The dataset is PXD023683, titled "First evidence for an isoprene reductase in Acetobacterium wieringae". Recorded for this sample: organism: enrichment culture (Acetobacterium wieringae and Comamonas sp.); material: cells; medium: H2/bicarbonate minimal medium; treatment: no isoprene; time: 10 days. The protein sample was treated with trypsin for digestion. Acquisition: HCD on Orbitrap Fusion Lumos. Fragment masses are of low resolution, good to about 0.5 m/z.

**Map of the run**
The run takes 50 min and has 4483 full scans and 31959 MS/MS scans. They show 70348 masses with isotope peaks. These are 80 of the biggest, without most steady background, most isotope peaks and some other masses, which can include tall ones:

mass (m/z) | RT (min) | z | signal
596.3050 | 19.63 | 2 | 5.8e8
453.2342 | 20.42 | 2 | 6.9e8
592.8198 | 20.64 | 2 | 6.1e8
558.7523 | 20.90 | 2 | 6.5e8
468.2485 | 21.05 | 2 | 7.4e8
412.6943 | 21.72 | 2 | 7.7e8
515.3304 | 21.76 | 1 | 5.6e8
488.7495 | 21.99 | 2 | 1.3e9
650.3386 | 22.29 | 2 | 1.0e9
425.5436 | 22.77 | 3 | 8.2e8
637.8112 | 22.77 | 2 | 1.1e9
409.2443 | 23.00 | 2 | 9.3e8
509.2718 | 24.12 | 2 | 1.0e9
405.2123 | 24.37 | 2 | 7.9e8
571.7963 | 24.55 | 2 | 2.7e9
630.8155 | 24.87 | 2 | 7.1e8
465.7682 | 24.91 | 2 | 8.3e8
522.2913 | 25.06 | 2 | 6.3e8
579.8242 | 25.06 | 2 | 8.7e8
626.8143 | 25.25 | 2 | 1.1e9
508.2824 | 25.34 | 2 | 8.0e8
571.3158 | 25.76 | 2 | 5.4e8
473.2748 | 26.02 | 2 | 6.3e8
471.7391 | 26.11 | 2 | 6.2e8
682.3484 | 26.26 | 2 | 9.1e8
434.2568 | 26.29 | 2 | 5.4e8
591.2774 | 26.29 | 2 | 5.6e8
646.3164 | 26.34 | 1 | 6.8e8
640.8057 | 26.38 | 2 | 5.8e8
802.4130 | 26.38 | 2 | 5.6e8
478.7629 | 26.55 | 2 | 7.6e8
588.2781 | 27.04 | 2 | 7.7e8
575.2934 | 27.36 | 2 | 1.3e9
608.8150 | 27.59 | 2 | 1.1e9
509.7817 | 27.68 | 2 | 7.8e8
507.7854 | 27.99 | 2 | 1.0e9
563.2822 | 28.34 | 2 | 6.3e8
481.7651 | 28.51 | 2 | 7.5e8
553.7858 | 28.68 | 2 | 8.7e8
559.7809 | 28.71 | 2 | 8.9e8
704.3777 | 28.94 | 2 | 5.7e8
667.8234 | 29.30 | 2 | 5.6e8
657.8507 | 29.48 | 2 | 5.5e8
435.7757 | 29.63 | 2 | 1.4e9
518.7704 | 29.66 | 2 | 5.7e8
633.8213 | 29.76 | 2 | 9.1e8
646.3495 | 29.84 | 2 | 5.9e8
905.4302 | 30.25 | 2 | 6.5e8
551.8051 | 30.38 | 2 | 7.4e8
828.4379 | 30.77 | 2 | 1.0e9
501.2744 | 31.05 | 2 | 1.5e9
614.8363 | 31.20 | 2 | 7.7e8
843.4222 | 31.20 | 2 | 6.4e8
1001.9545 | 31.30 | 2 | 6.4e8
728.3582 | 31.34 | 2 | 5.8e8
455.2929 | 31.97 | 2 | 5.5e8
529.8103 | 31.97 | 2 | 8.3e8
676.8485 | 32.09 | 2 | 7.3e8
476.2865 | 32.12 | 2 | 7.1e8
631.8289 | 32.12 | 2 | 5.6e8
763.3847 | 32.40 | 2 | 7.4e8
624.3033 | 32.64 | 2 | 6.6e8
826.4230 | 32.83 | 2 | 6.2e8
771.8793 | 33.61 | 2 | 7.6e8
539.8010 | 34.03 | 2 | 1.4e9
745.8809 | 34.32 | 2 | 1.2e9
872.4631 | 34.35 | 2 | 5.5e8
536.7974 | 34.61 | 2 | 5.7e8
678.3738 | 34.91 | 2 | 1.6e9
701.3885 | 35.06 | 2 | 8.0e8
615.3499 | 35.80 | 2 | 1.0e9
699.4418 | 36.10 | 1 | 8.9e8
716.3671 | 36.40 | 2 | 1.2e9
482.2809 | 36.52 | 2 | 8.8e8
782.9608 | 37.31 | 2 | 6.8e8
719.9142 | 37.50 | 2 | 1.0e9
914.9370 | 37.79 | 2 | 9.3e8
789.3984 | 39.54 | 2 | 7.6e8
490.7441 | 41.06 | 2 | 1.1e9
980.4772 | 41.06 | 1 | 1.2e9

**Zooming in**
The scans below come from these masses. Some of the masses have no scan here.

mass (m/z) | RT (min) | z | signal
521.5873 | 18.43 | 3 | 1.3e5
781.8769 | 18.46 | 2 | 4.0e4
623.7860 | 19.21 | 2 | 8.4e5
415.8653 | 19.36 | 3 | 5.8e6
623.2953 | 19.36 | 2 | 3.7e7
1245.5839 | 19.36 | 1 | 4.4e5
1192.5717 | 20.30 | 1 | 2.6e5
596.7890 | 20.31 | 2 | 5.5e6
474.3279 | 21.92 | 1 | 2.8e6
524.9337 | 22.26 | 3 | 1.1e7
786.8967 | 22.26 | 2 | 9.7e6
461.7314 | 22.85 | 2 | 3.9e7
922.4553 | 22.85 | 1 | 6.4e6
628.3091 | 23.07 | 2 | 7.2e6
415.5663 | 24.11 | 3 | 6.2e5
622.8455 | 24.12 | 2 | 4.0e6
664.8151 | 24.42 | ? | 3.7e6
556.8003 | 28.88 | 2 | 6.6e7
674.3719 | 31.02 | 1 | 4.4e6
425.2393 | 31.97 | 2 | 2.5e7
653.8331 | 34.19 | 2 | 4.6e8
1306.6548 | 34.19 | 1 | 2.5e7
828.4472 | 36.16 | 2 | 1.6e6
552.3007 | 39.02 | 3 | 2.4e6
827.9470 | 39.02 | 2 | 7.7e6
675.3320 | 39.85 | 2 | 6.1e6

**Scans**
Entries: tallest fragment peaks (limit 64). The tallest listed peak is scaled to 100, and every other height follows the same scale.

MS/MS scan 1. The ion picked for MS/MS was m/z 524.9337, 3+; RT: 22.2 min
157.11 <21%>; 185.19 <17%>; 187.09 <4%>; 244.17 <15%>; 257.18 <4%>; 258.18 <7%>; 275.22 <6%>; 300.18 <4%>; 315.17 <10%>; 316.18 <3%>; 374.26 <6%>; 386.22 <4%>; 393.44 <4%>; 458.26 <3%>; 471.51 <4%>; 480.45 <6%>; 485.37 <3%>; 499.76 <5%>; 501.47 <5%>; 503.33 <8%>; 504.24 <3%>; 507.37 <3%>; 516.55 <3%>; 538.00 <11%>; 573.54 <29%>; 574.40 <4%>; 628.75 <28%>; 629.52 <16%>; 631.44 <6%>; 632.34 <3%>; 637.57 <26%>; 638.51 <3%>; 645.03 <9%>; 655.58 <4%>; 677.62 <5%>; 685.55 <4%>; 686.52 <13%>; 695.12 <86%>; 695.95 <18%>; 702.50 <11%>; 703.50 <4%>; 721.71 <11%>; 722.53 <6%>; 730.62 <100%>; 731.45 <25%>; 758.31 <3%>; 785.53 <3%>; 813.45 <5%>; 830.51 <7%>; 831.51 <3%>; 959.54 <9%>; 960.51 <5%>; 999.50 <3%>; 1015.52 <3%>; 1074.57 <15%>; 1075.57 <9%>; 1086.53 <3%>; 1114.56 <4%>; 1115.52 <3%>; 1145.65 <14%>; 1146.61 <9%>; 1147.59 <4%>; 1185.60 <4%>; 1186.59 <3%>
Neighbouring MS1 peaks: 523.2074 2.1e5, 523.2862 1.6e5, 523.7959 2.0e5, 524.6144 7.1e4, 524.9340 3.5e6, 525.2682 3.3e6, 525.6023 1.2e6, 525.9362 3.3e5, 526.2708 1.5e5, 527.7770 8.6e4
Annotation: 275.22 (y2 +QK); 374.26 (y3 +V); 503.33 (y4 +E); 631.44 (y5 +K); 702.50 (y6 +A); 830.51 (y7 +Q); 959.54 (y8 +E); 480.45 (y8^2); 1074.57 (y9 +D); 538.00 (y9^2); 1145.65 (y10 +A); 573.54 (y10^2); 637.57 (y11^2 +Q); 695.12 (y12^2 +D); 730.62 (y13^2 +A); 185.19 (b2 +IA); 300.18 (b3 +D); 257.18 (y2-H2O); 258.18 (y2-NH3); 485.37 (y4-H2O); 813.45 (y7-NH3); 157.11 (a2); 504.24 (y4 13C); 632.34 (y5 13C); 703.50 (y6 13C); 831.51 (y7 13C); 960.51 (y8 13C); 1075.57 (y9 13C); 1146.61 (y10 13C)
ID: IADQADEQAKEVQK
Certainty: near certain, 99%

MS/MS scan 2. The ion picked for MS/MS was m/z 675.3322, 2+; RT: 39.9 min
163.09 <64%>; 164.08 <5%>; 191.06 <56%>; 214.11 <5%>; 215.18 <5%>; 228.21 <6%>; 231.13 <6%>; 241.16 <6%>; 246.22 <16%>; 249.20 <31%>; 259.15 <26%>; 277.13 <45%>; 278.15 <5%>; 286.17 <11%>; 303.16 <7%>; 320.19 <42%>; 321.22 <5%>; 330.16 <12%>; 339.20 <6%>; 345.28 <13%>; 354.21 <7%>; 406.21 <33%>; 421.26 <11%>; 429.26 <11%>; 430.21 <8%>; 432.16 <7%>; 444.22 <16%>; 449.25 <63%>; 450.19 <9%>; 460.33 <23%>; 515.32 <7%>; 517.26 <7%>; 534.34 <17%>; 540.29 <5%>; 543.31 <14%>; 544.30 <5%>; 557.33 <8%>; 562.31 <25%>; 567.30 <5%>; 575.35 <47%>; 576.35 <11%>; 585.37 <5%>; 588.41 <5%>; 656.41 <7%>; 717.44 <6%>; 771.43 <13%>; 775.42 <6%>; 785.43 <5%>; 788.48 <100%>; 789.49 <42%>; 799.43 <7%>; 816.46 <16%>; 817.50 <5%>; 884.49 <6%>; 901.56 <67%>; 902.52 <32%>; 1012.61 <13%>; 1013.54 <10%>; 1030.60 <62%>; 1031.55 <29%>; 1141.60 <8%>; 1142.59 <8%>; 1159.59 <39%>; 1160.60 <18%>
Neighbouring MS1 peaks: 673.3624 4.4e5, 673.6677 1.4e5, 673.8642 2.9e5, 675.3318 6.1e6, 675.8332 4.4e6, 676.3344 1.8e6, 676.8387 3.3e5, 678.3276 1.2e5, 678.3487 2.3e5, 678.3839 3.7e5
Annotation: 246.22 (y2 +VK); 345.28 (y3 +V); 460.33 (y4 +D); 575.35 (y5 +D); 788.48 (y7 +NV); 901.56 (y8 +L); 1030.60 (y9 +E); 1159.59 (y10 +E); 191.06 (b1 +(+43.01)-F); 320.19 (b2 +E); 449.25 (b3 +E); 562.31 (b4 +L); 775.42 (b6 +NV); 228.21 (y2-H2O); 557.33 (y5-H2O); 656.41 (y6-H2O); 771.43 (y7-NH3); 884.49 (y8-NH3); 1012.61 (y9-H2O); 1141.60 (y10-H2O); 1142.59 (y10-NH3); 303.16 (b2-NH3); 432.16 (b3-NH3); 163.09 (a1); 421.26 (a3); 534.34 (a4); 450.19 (b3 13C); 576.35 (y5 13C); 789.49 (y7 13C); 902.52 (y8 13C); 1031.55 (y9 13C); 1160.60 (y10 13C)
ID: (+43.01)-FEELNVDDVVK
Certainty: very likely, 90%

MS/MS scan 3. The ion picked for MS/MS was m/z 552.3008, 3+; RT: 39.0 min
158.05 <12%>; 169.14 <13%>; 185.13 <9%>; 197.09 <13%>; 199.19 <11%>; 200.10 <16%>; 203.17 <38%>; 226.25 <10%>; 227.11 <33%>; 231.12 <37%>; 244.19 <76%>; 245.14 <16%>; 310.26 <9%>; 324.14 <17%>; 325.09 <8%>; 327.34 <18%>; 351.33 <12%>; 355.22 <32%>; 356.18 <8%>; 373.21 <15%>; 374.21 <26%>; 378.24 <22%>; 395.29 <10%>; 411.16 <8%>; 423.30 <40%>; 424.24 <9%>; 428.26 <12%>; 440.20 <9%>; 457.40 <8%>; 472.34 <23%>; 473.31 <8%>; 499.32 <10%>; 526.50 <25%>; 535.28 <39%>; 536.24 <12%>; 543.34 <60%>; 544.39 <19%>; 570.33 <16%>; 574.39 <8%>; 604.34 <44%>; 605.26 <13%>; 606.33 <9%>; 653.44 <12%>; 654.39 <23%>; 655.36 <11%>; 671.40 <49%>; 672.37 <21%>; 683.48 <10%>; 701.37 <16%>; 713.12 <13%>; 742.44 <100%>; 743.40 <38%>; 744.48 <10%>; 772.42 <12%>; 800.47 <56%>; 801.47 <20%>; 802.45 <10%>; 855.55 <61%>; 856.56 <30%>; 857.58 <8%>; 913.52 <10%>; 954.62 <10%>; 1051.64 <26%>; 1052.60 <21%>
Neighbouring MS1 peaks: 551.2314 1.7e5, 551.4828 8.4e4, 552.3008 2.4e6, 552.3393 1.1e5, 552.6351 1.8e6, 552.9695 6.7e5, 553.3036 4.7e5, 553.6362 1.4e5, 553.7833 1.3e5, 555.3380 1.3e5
Annotation: 244.19 (y2 +PK); 373.21 (y3 +E); 472.34 (y4 +V); 543.34 (y5 +A); 671.40 (y6 +Q); 742.44 (y7 +A); 855.55 (y8 +I); 428.26 (y8^2); 954.62 (y9 +V); 1051.64 (y10 +P); 526.50 (y10^2); 713.12 (y13^2 +FPE); 231.12 (b2 +MV); 378.24 (b3 +F); 604.34 (b5 +PE); 701.37 (b6 +P); 800.47 (b7 +V); 913.52 (b8 +I); 457.40 (b8^2); 355.22 (y3-H2O); 654.39 (y6-NH3); 203.17 (a2); 473.31 (y4 13C); 544.39 (y5 13C); 605.26 (b5 13C); 655.36 (y6-NH3 13C); 672.37 (y6 13C); 743.40 (y7 13C); 801.47 (b7 13C); 856.56 (y8 13C); 1052.60 (y10 13C)
ID: MVFPEPVIAQAVEPK
Certainty: near certain, 99%

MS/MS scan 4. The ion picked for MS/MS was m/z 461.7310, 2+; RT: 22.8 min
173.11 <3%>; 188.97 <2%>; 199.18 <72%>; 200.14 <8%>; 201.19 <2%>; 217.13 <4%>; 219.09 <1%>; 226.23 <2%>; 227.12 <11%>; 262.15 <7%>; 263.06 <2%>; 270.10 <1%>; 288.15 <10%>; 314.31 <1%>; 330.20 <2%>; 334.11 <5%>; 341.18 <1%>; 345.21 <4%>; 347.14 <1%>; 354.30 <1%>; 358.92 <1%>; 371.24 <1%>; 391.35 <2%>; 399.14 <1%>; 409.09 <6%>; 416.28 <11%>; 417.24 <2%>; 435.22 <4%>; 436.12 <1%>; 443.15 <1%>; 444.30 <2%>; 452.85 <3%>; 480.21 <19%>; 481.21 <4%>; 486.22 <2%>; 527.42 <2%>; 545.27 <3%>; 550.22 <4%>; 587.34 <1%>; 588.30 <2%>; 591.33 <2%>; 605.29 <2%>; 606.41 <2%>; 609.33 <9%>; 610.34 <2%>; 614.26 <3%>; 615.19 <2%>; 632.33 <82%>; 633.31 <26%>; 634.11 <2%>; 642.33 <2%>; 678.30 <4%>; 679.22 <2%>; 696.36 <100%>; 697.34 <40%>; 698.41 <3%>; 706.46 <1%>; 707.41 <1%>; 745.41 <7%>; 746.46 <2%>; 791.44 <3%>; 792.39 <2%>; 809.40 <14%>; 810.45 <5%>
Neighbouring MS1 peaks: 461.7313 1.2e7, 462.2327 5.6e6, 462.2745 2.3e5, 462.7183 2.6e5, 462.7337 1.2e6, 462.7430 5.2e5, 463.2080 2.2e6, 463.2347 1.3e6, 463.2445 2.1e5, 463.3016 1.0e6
Annotation: 262.15 (y2 +DK); 409.09 (y3 +M(+15.99)); 480.21 (y4 +A); 609.33 (y5 +E); 696.36 (y6 +S); 809.40 (y7 +I); 227.12 (b2 +LI); 678.30 (y6-H2O); 791.44 (y7-H2O); 199.18 (a2); 452.85 (p-H2O^2); 481.21 (y4 13C); 610.34 (y5 13C); 697.34 (y6 13C); 810.45 (y7 13C)
ID: LISEAM(+15.99)DK
Certainty: near certain, 99%

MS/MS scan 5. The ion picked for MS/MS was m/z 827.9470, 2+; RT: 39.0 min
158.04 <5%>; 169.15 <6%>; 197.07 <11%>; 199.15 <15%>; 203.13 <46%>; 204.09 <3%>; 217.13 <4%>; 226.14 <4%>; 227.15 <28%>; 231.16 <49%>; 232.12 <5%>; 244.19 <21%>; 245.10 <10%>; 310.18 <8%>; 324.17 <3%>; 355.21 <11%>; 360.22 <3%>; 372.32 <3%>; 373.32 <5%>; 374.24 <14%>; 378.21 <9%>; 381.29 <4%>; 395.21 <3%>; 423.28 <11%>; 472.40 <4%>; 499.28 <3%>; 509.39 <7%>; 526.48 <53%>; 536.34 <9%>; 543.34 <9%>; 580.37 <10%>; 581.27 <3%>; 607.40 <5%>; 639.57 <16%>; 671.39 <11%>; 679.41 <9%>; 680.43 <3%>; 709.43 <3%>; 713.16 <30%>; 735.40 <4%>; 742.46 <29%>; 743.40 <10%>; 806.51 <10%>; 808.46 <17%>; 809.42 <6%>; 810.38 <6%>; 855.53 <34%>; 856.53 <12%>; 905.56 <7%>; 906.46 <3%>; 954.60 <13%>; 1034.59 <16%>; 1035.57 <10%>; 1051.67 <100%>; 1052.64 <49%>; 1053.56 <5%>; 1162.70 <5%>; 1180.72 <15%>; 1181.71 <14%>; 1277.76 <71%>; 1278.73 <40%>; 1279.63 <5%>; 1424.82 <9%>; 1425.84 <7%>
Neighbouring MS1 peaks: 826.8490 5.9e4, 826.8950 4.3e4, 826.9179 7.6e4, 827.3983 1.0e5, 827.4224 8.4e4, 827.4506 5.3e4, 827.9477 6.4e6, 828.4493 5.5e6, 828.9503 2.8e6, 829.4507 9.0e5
Same neutral mass as scan 3, at another charge and at about the same time. The peaks in common include scan 3's y5, y6, y7, y8, y9, y10, y10^2 and y13^2.
Annotation: 244.19 (y2 +PK); 373.32 (y3 +E); 472.40 (y4 +V); 543.34 (y5 +A); 671.39 (y6 +Q); 742.46 (y7 +A); 855.53 (y8 +I); 954.60 (y9 +V); 1051.67 (y10 +P); 526.48 (y10^2); 1180.72 (y11 +E); 1277.76 (y12 +P); 639.57 (y12^2); 1424.82 (y13 +F); 713.16 (y13^2); 231.16 (b2 +MV); 378.21 (b3 +F); 226.14 (y2-H2O); 227.15 (y2-NH3); 355.21 (y3-H2O); 1034.59 (y10-NH3); 1162.70 (y11-H2O); 360.22 (b3-H2O); 203.13 (a2); 743.40 (y7 13C); 856.53 (y8 13C); 1035.57 (y10-NH3 13C); 1052.64 (y10 13C); 1181.71 (y11 13C); 1278.73 (y12 13C); 1425.84 (y13 13C)
ID: MVFPEPVIAQAVEPK
Certainty: near certain, 99%

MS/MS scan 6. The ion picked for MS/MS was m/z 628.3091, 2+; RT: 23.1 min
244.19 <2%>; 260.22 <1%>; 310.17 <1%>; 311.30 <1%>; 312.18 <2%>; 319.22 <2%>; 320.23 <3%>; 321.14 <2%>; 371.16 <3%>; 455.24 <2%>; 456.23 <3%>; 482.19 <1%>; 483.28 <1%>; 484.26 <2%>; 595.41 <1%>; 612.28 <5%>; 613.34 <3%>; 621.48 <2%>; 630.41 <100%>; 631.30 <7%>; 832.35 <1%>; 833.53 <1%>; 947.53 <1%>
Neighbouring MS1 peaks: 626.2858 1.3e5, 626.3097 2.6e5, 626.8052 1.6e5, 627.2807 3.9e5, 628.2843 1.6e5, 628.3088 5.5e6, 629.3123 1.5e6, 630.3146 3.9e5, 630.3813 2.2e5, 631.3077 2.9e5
Annotation: no assignments
ID: not identified

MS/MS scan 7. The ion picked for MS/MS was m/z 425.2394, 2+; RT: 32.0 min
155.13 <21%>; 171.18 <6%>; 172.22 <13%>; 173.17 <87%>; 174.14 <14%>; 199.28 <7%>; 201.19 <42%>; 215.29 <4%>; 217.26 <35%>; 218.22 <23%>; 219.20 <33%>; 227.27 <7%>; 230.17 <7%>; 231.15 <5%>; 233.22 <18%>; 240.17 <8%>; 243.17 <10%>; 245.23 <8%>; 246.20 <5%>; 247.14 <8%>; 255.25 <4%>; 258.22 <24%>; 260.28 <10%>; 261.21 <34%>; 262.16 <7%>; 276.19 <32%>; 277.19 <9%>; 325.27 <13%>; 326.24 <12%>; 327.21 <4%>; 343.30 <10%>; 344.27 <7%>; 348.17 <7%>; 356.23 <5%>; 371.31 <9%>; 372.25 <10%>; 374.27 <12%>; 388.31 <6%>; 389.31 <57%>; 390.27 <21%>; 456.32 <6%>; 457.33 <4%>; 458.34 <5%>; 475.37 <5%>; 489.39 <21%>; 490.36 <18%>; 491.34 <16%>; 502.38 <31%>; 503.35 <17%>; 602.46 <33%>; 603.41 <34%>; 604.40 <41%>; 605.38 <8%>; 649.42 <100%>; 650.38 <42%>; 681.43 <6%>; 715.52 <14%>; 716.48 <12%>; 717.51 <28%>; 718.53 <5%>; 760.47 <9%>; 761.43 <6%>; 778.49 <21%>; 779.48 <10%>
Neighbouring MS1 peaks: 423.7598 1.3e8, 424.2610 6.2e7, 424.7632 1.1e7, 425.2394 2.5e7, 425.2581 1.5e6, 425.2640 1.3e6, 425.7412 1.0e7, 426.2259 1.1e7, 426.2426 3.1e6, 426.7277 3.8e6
Annotation: 276.19 (y2 +EK); 389.31 (y3 +L); 502.38 (y4 +L); 649.42 (y5 +F); 325.27 (y5^2); 778.49 (y6 +E); 201.19 (b2 +AE); 348.17 (b3 +F); 258.22 (y2-H2O); 371.31 (y3-H2O); 372.25 (y3-NH3); 760.47 (y6-H2O); 173.17 (a2); 390.27 (y3 13C); 650.38 (y5 13C); 779.48 (y6 13C)
ID: AEFLLEK
Certainty: likely, 80%

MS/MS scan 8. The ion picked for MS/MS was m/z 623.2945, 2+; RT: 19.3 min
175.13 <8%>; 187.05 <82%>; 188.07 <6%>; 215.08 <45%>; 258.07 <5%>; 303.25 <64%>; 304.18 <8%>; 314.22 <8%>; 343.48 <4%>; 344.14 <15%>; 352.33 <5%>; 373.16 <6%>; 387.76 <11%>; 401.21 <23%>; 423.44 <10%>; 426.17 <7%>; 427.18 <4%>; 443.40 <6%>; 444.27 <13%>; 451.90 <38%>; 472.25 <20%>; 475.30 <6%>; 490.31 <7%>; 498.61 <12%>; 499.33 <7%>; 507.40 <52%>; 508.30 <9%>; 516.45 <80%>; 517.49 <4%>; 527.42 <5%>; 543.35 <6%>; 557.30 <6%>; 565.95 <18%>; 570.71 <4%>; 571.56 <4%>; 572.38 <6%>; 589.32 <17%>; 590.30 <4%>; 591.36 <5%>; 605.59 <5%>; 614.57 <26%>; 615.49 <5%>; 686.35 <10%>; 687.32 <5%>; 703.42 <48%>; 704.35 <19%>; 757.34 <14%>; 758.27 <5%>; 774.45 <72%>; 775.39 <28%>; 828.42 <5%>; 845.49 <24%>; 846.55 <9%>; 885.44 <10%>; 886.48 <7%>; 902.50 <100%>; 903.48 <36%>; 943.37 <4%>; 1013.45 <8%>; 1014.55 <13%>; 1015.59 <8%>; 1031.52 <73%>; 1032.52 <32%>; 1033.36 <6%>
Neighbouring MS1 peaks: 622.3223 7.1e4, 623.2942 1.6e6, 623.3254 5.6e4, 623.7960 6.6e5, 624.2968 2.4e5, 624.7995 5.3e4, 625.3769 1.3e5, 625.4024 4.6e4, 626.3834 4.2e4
Annotation: 175.13 (y1 +R); 303.25 (y2 +K); 475.30 (y4 +GD); 589.32 (y5 +N); 703.42 (y6 +N); 352.33 (y6^2); 774.45 (y7 +A); 387.76 (y7^2); 845.49 (y8 +A); 423.44 (y8^2); 902.50 (y9 +G); 451.90 (y9^2); 1031.52 (y10 +E); 516.45 (y10^2); 565.95 (y11^2 +V); 215.08 (b2 +DV); 344.14 (b3 +E); 401.21 (b4 +G); 472.25 (b5 +A); 543.35 (b6 +A); 943.37 (b10); 572.38 (y5-NH3); 686.35 (y6-NH3); 757.34 (y7-NH3); 885.44 (y9-NH3); 1013.45 (y10-H2O); 1014.55 (y10-NH3); 187.05 (a2); 373.16 (a4); 444.27 (a5); 614.57 (p-H2O^2); 590.30 (y5 13C); 687.32 (y6-NH3 13C); 704.35 (y6 13C); 758.27 (y7-NH3 13C); 775.39 (y7 13C); 846.55 (y8 13C); 903.48 (y9 13C); 1015.59 (y10-NH3 13C); 1032.52 (y10 13C)
ID: DVEGAANNGDKR
Certainty: near certain, 99%

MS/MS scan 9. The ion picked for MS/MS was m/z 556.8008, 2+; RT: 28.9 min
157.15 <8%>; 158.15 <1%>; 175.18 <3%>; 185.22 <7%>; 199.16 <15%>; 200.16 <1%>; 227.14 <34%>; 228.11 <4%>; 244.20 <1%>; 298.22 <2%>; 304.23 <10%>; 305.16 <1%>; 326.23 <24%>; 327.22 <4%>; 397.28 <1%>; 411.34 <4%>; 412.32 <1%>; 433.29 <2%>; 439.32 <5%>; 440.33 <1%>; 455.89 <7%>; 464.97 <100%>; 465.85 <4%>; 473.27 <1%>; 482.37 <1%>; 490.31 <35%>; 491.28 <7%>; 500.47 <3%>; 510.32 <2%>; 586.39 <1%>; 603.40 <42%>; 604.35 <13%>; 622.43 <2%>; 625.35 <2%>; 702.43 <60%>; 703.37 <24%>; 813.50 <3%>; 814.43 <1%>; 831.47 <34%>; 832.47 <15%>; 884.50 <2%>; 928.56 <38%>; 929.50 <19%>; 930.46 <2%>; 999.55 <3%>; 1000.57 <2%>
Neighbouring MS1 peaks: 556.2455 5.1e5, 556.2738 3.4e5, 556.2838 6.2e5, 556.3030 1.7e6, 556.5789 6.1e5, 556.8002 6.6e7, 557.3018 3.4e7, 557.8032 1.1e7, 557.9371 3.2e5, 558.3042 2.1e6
Annotation: 175.18 (y1 +R); 304.23 (y2 +E); 433.29 (y3 +E); 490.31 (y4 +G); 603.40 (y5 +I); 702.43 (y6 +V); 831.47 (y7 +E); 928.56 (y8 +P); 464.97 (y8^2); 999.55 (y9 +A); 500.47 (y9^2); 185.22 (b2 +LA); 411.34 (b4 +PE); 510.32 (b5 +V); 813.50 (y7-H2O); 455.89 (y8-H2O^2); 157.15 (y1-H2O or a2); 412.32 (b4 13C); 491.28 (y4 13C); 604.35 (y5 13C); 703.37 (y6 13C); 832.47 (y7 13C); 929.50 (y8 13C); 1000.57 (y9 13C)
ID: LAPEVIGEER
Certainty: near certain, 99%

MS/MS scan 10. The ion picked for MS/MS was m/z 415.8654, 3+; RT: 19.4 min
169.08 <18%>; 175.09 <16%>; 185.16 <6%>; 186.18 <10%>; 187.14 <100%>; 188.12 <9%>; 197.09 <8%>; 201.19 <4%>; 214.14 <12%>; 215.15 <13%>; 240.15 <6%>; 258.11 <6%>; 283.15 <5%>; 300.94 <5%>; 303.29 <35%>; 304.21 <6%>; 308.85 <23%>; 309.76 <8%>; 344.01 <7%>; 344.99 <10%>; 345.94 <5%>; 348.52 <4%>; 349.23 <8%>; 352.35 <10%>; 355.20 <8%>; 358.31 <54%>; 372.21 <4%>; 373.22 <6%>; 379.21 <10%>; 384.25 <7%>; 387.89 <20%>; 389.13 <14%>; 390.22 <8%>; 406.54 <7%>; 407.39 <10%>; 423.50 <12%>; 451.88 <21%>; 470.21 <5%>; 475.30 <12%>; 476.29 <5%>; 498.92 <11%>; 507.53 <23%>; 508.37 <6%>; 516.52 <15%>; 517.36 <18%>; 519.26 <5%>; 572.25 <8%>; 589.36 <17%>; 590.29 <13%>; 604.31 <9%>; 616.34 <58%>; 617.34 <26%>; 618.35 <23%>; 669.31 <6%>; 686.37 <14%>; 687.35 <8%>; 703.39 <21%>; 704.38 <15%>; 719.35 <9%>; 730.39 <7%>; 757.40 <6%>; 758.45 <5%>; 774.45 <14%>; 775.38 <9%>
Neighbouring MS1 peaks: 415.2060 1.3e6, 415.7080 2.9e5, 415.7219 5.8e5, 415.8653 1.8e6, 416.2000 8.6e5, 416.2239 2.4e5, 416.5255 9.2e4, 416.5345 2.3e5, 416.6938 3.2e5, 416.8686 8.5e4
Same neutral mass as scan 8, in a different charge state and at about the same time. Shared peaks include scan 8's y5, y6, y6^2, y7, y7^2, y8^2, y9^2 and y10^2.
Annotation: 175.09 (y1 +R); 303.29 (y2 +K); 475.30 (y4 +GD); 589.36 (y5 +N); 703.39 (y6 +N); 352.35 (y6^2); 774.45 (y7 +A); 387.89 (y7^2); 423.50 (y8^2 +A); 451.88 (y9^2 +G); 516.52 (y10^2 +E); 215.15 (b2 +DV); 686.37 (y6-NH3); 757.40 (y7-NH3); 197.09 (b2-H2O); 187.14 (a2); 373.22 (a4); 687.35 (y6-NH3 13C); 775.38 (y7 13C)
ID: DVEGAANNGDKR
Certainty: near certain, 99%

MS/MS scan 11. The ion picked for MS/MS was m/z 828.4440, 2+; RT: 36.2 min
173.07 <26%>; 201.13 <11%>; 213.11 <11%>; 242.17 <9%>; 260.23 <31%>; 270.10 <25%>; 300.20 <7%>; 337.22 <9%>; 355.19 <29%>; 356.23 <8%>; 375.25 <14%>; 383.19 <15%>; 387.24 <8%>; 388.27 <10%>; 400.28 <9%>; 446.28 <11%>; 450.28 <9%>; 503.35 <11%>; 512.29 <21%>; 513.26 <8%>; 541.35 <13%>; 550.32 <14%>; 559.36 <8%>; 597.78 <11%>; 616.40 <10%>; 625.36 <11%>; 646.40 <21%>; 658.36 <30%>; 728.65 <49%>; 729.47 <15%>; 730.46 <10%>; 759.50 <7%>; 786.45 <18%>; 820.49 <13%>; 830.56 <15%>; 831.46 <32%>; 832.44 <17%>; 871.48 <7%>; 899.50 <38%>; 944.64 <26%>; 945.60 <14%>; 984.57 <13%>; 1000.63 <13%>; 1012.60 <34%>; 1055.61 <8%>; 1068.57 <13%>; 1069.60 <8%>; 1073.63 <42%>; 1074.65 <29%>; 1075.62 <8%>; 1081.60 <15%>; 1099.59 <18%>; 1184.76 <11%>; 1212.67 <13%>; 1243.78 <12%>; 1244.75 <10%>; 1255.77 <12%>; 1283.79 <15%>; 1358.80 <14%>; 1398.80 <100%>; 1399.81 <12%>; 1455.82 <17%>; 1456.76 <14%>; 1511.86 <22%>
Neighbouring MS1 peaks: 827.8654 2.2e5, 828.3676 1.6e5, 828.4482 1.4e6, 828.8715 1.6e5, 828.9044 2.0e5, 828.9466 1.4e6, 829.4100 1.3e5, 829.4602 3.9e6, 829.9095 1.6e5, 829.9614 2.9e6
Annotation: 388.27 (y3 +LQK); 503.35 (y4 +D); 616.40 (y5 +L); 831.46 (y7 +TN); 944.64 (y8 +I); 1073.63 (y9 +E); 1243.78 (y11 +GI); 1358.80 (y12 +D); 1455.82 (y13 +P); 728.65 (y13^2); 201.13 (b2 +TV); 1055.61 (y9-H2O); 173.07 (a2); 270.10 (a3); 832.44 (y7 13C); 945.60 (y8 13C); 1074.65 (y9 13C); 1244.75 (y11 13C); 1456.76 (y13 13C)
ID: TVPDGIEITNLDLQK
Certainty: very likely, 95%

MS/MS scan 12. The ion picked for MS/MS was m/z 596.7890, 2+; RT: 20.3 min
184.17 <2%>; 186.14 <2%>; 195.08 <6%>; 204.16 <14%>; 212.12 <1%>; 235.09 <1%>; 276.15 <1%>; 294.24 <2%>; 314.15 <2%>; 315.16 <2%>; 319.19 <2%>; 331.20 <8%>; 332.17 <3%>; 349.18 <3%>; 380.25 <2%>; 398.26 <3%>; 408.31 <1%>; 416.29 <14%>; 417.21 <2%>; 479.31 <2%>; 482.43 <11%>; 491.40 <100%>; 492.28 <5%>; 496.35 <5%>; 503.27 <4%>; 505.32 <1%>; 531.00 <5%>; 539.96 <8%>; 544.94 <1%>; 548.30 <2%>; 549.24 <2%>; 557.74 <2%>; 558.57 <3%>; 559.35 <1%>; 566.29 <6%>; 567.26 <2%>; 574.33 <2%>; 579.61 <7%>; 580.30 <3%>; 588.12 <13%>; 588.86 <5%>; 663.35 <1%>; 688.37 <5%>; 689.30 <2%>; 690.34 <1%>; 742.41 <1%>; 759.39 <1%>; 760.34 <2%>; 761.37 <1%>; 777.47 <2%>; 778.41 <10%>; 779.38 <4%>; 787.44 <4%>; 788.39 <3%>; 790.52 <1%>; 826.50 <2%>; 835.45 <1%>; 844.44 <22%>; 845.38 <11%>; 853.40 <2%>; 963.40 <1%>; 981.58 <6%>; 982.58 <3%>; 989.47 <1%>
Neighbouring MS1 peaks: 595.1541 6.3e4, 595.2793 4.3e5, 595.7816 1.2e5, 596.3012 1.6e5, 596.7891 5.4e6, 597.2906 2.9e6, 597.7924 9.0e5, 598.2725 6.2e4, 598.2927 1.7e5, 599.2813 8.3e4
Annotation: 204.16 (y2 +GK); 416.29 (y4 +PD); 503.27 (y5 +S); 574.33 (y6 +A); 688.37 (y7 +N); 787.44 (y8 +V); 844.44 (y9 +G); 981.58 (y10 +H); 491.40 (y10^2); 539.96 (y11^2 +P); 349.18 (b3 +NPH); 398.26 (y4-H2O); 826.50 (y9-H2O); 482.43 (y10-H2O^2); 195.08 (b2-NH3); 331.20 (b3-H2O); 760.34 (b8-NH3); 588.12 (p-H2O^2); 417.21 (y4 13C); 689.30 (y7 13C); 761.37 (b8-NH3 13C); 788.39 (y8 13C); 845.38 (y9 13C); 982.58 (y10 13C)
ID: NPHGVNASPDGK
Certainty: near certain, 99%

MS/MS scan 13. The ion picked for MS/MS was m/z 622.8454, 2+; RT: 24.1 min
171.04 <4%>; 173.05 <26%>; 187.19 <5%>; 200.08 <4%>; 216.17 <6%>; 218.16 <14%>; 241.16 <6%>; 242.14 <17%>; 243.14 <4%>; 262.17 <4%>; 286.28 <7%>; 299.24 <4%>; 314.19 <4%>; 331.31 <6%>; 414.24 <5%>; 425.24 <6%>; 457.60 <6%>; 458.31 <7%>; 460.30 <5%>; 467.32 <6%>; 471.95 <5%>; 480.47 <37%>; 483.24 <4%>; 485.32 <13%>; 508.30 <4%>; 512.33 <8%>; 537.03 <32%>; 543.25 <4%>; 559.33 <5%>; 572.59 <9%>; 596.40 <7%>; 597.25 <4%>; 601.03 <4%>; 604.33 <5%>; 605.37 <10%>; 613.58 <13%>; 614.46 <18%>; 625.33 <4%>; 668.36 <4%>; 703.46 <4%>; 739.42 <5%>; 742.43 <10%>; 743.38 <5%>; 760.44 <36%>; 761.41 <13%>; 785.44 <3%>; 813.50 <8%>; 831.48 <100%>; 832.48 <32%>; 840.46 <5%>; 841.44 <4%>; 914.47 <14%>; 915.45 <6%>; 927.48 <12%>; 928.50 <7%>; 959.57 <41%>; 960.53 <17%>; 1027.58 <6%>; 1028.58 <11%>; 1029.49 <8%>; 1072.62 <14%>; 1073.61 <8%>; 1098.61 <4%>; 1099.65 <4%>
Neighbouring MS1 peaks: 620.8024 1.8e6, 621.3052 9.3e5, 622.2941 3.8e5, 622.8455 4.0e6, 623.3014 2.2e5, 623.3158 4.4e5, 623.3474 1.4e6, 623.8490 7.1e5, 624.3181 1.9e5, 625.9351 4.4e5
Annotation: 218.16 (y2 +AK); 331.31 (y3 +L); 460.30 (y4 +E); 703.46 (y6 +NE); 760.44 (y7 +G); 831.48 (y8 +A); 959.57 (y9 +K); 480.47 (y9^2); 1072.62 (y10 +L); 537.03 (y10^2); 572.59 (y11^2 +A); 173.05 (b2 +TA); 286.28 (b3 +L); 414.24 (b4 +K); 485.32 (b5 +A); 785.44 (b8 +GNE); 914.47 (b9 +E); 1027.58 (b10 +L); 1098.61 (b11 +A); 200.08 (y2-H2O); 314.19 (y3-NH3); 742.43 (y7-H2O); 813.50 (y8-H2O); 467.32 (b5-H2O); 761.41 (y7 13C); 832.48 (y8 13C); 915.45 (b9 13C); 960.53 (y9 13C); 1073.61 (y10 13C); 1099.65 (b11 13C)
ID: TALKAGNEELAK
Certainty: near certain, 99%

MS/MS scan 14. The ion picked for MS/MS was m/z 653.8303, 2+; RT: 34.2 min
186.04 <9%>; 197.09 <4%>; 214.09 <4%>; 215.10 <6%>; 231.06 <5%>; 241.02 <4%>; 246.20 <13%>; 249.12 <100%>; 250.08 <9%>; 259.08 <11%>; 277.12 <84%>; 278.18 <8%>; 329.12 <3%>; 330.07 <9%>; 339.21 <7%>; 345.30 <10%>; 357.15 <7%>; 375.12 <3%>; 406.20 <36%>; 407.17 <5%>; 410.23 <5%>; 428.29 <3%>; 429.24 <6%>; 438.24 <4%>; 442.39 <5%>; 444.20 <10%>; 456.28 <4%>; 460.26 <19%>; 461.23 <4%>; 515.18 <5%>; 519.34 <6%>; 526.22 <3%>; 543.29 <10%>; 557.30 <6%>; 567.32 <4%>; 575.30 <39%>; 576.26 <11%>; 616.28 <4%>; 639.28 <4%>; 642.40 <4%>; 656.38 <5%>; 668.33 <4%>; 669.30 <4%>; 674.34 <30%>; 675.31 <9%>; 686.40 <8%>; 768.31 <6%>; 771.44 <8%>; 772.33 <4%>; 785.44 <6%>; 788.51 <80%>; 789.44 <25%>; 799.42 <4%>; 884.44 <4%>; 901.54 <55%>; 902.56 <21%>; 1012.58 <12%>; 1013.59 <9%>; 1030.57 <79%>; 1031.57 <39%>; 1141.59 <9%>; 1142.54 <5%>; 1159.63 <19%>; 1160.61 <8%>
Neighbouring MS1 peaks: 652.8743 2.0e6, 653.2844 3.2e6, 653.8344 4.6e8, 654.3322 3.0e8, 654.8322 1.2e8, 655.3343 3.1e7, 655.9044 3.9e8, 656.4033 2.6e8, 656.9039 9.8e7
Against scan 2, this peptide measures about 43.00 Da lighter. The peaks in common include that scan's y2, y3, y4, y5, y7, y8, y9 and y10. Shifted by that mass: scan 2's b2 to 277.12, b3 to 406.20, b4 to 519.34.
Annotation: 246.20 (y2 +VK); 345.30 (y3 +V); 460.26 (y4 +D); 575.30 (y5 +D); 674.34 (y6 +V); 788.51 (y7 +N); 901.54 (y8 +L); 1030.57 (y9 +E); 1159.63 (y10 +E); 277.12 (b2 +FE); 406.20 (b3 +E); 519.34 (b4 +L); 1160.61 (b10); 557.30 (y5-H2O); 656.38 (y6-H2O); 771.44 (y7-NH3); 884.44 (y8-NH3); 1012.58 (y9-H2O); 1141.59 (y10-H2O); 259.08 (b2-H2O); 616.28 (b5-NH3); 249.12 (a2); 407.17 (b3 13C); 461.23 (y4 13C); 576.26 (y5 13C); 675.31 (y6 13C); 772.33 (y7-NH3 13C); 789.44 (y7 13C); 902.56 (y8 13C); 1031.57 (y9 13C)
ID: FEELNVDDVVK
Certainty: near certain, 99%

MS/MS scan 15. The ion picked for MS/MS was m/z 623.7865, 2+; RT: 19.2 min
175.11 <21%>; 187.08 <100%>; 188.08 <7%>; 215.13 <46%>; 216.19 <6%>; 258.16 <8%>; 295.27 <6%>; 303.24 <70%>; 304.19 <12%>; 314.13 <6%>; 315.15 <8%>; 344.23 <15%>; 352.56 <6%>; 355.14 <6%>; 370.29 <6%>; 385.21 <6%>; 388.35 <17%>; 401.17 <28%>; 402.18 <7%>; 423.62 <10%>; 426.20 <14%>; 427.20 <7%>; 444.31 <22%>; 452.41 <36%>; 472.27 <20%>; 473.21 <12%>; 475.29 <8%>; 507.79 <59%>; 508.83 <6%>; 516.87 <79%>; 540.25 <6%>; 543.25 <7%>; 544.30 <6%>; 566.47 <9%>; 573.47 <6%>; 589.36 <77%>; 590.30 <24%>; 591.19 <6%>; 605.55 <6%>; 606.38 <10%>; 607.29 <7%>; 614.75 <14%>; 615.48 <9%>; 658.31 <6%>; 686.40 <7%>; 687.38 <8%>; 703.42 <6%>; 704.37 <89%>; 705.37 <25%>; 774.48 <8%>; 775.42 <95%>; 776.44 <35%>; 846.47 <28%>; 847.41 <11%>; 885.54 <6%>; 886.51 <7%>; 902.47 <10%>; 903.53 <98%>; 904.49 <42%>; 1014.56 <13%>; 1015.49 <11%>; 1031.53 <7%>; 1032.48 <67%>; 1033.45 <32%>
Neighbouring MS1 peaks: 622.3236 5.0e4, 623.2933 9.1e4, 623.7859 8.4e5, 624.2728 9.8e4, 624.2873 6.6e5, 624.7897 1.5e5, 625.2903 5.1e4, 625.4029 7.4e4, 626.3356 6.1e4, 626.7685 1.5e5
Compared with scan 8, the neutral mass is about 0.98 Da heavier. The peaks in common include that scan's b4, b5, b6, y1, y2, y4, y5 and y10^2.
Annotation: 175.11 (y1 +R); 303.24 (y2 +K); 475.29 (y4 +GD); 589.36 (y5 +N); 704.37 (y6 +N(+0.98)); 775.42 (y7 +A); 388.35 (y7^2); 846.47 (y8 +A); 903.53 (y9 +G); 452.41 (y9^2); 1032.48 (y10 +E); 516.87 (y10^2); 566.47 (y11^2 +V); 215.13 (b2 +DV); 344.23 (b3 +E); 401.17 (b4 +G); 472.27 (b5 +A); 543.25 (b6 +A); 658.31 (b7 +N(+0.98)); 686.40 (y6-H2O); 687.38 (y6-NH3); 885.54 (y9-H2O); 886.51 (y9-NH3); 1014.56 (y10-H2O); 187.08 (a2); 444.31 (a5); 614.75 (p-H2O^2); 402.18 (b4 13C); 590.30 (y5 13C); 705.37 (y6 13C); 776.44 (y7 13C); 847.41 (y8 13C); 904.49 (y9 13C); 1033.45 (y10 13C)
ID: DVEGAAN(+0.98)NGDKR
Certainty: likely, 65%
Close rivals: DVEGAANN(+0.98)GDKR (long shot, 30%)
Too few site-determining ions to place the modification firmly.

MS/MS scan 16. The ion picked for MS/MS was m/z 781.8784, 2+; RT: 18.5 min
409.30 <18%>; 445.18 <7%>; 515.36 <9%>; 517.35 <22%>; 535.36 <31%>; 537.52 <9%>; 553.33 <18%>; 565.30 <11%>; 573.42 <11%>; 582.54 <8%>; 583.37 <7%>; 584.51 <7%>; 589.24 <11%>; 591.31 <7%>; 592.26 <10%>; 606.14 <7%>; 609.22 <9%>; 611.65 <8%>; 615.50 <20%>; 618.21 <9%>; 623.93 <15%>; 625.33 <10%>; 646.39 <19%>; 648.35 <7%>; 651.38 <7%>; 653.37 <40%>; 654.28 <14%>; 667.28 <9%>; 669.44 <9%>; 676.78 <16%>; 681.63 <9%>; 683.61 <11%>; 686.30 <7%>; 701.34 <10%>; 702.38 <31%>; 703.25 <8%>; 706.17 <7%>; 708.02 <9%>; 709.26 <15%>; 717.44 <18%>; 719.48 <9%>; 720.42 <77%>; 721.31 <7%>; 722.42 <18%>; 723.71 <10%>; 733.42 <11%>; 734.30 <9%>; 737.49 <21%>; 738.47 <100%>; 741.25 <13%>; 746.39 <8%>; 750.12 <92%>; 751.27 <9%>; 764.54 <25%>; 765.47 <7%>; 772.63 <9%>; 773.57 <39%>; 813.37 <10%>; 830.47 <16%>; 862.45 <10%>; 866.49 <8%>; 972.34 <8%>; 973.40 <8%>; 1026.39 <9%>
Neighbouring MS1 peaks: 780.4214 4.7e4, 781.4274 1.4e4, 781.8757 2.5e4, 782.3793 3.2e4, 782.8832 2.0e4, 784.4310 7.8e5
Annotation: 409.30 (y3 +M(+15.99)DK); 733.42 (y6 +PVK); 862.45 (y7 +E); 623.93 (y10^2 +QKQ); 681.63 (y11^2 +D); 738.47 (y12^2 +N); 445.18 (b4); 573.42 (b5 +K); 701.34 (b6 +Q); 830.47 (b7 +E); 1026.39 (b9 +PV); 972.34 (y8-H2O); 973.40 (y8-NH3); 813.37 (b7-NH3)
ID: SNDQKQEPVKM(+15.99)DK
Certainty: near certain, 99%

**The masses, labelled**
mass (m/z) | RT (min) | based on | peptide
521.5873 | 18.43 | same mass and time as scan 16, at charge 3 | SNDQKQEPVKM(+15.99)DK
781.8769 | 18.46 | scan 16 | SNDQKQEPVKM(+15.99)DK
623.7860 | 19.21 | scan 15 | DVEGAAN(+0.98)NGDKR (site uncertain)
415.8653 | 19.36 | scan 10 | DVEGAANNGDKR
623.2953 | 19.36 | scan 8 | DVEGAANNGDKR
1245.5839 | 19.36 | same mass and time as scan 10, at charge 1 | DVEGAANNGDKR
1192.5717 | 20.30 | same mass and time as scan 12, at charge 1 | NPHGVNASPDGK
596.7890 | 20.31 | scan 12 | NPHGVNASPDGK
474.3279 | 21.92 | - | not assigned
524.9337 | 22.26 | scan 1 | IADQADEQAKEVQK
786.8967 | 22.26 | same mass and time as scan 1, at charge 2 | IADQADEQAKEVQK
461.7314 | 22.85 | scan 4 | LISEAM(+15.99)DK
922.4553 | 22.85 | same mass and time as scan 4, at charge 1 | LISEAM(+15.99)DK
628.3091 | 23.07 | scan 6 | not assigned
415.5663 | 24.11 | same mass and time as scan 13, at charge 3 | TALKAGNEELAK
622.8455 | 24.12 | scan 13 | TALKAGNEELAK
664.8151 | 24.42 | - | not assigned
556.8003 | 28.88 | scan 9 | LAPEVIGEER
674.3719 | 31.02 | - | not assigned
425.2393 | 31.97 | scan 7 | AEFLLEK (uncertain)
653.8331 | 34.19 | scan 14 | FEELNVDDVVK
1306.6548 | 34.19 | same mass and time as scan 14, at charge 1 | FEELNVDDVVK
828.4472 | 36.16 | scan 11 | TVPDGIEITNLDLQK
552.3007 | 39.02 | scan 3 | MVFPEPVIAQAVEPK
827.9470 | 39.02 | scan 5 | MVFPEPVIAQAVEPK
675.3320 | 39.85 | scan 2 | (+43.01)-FEELNVDDVVK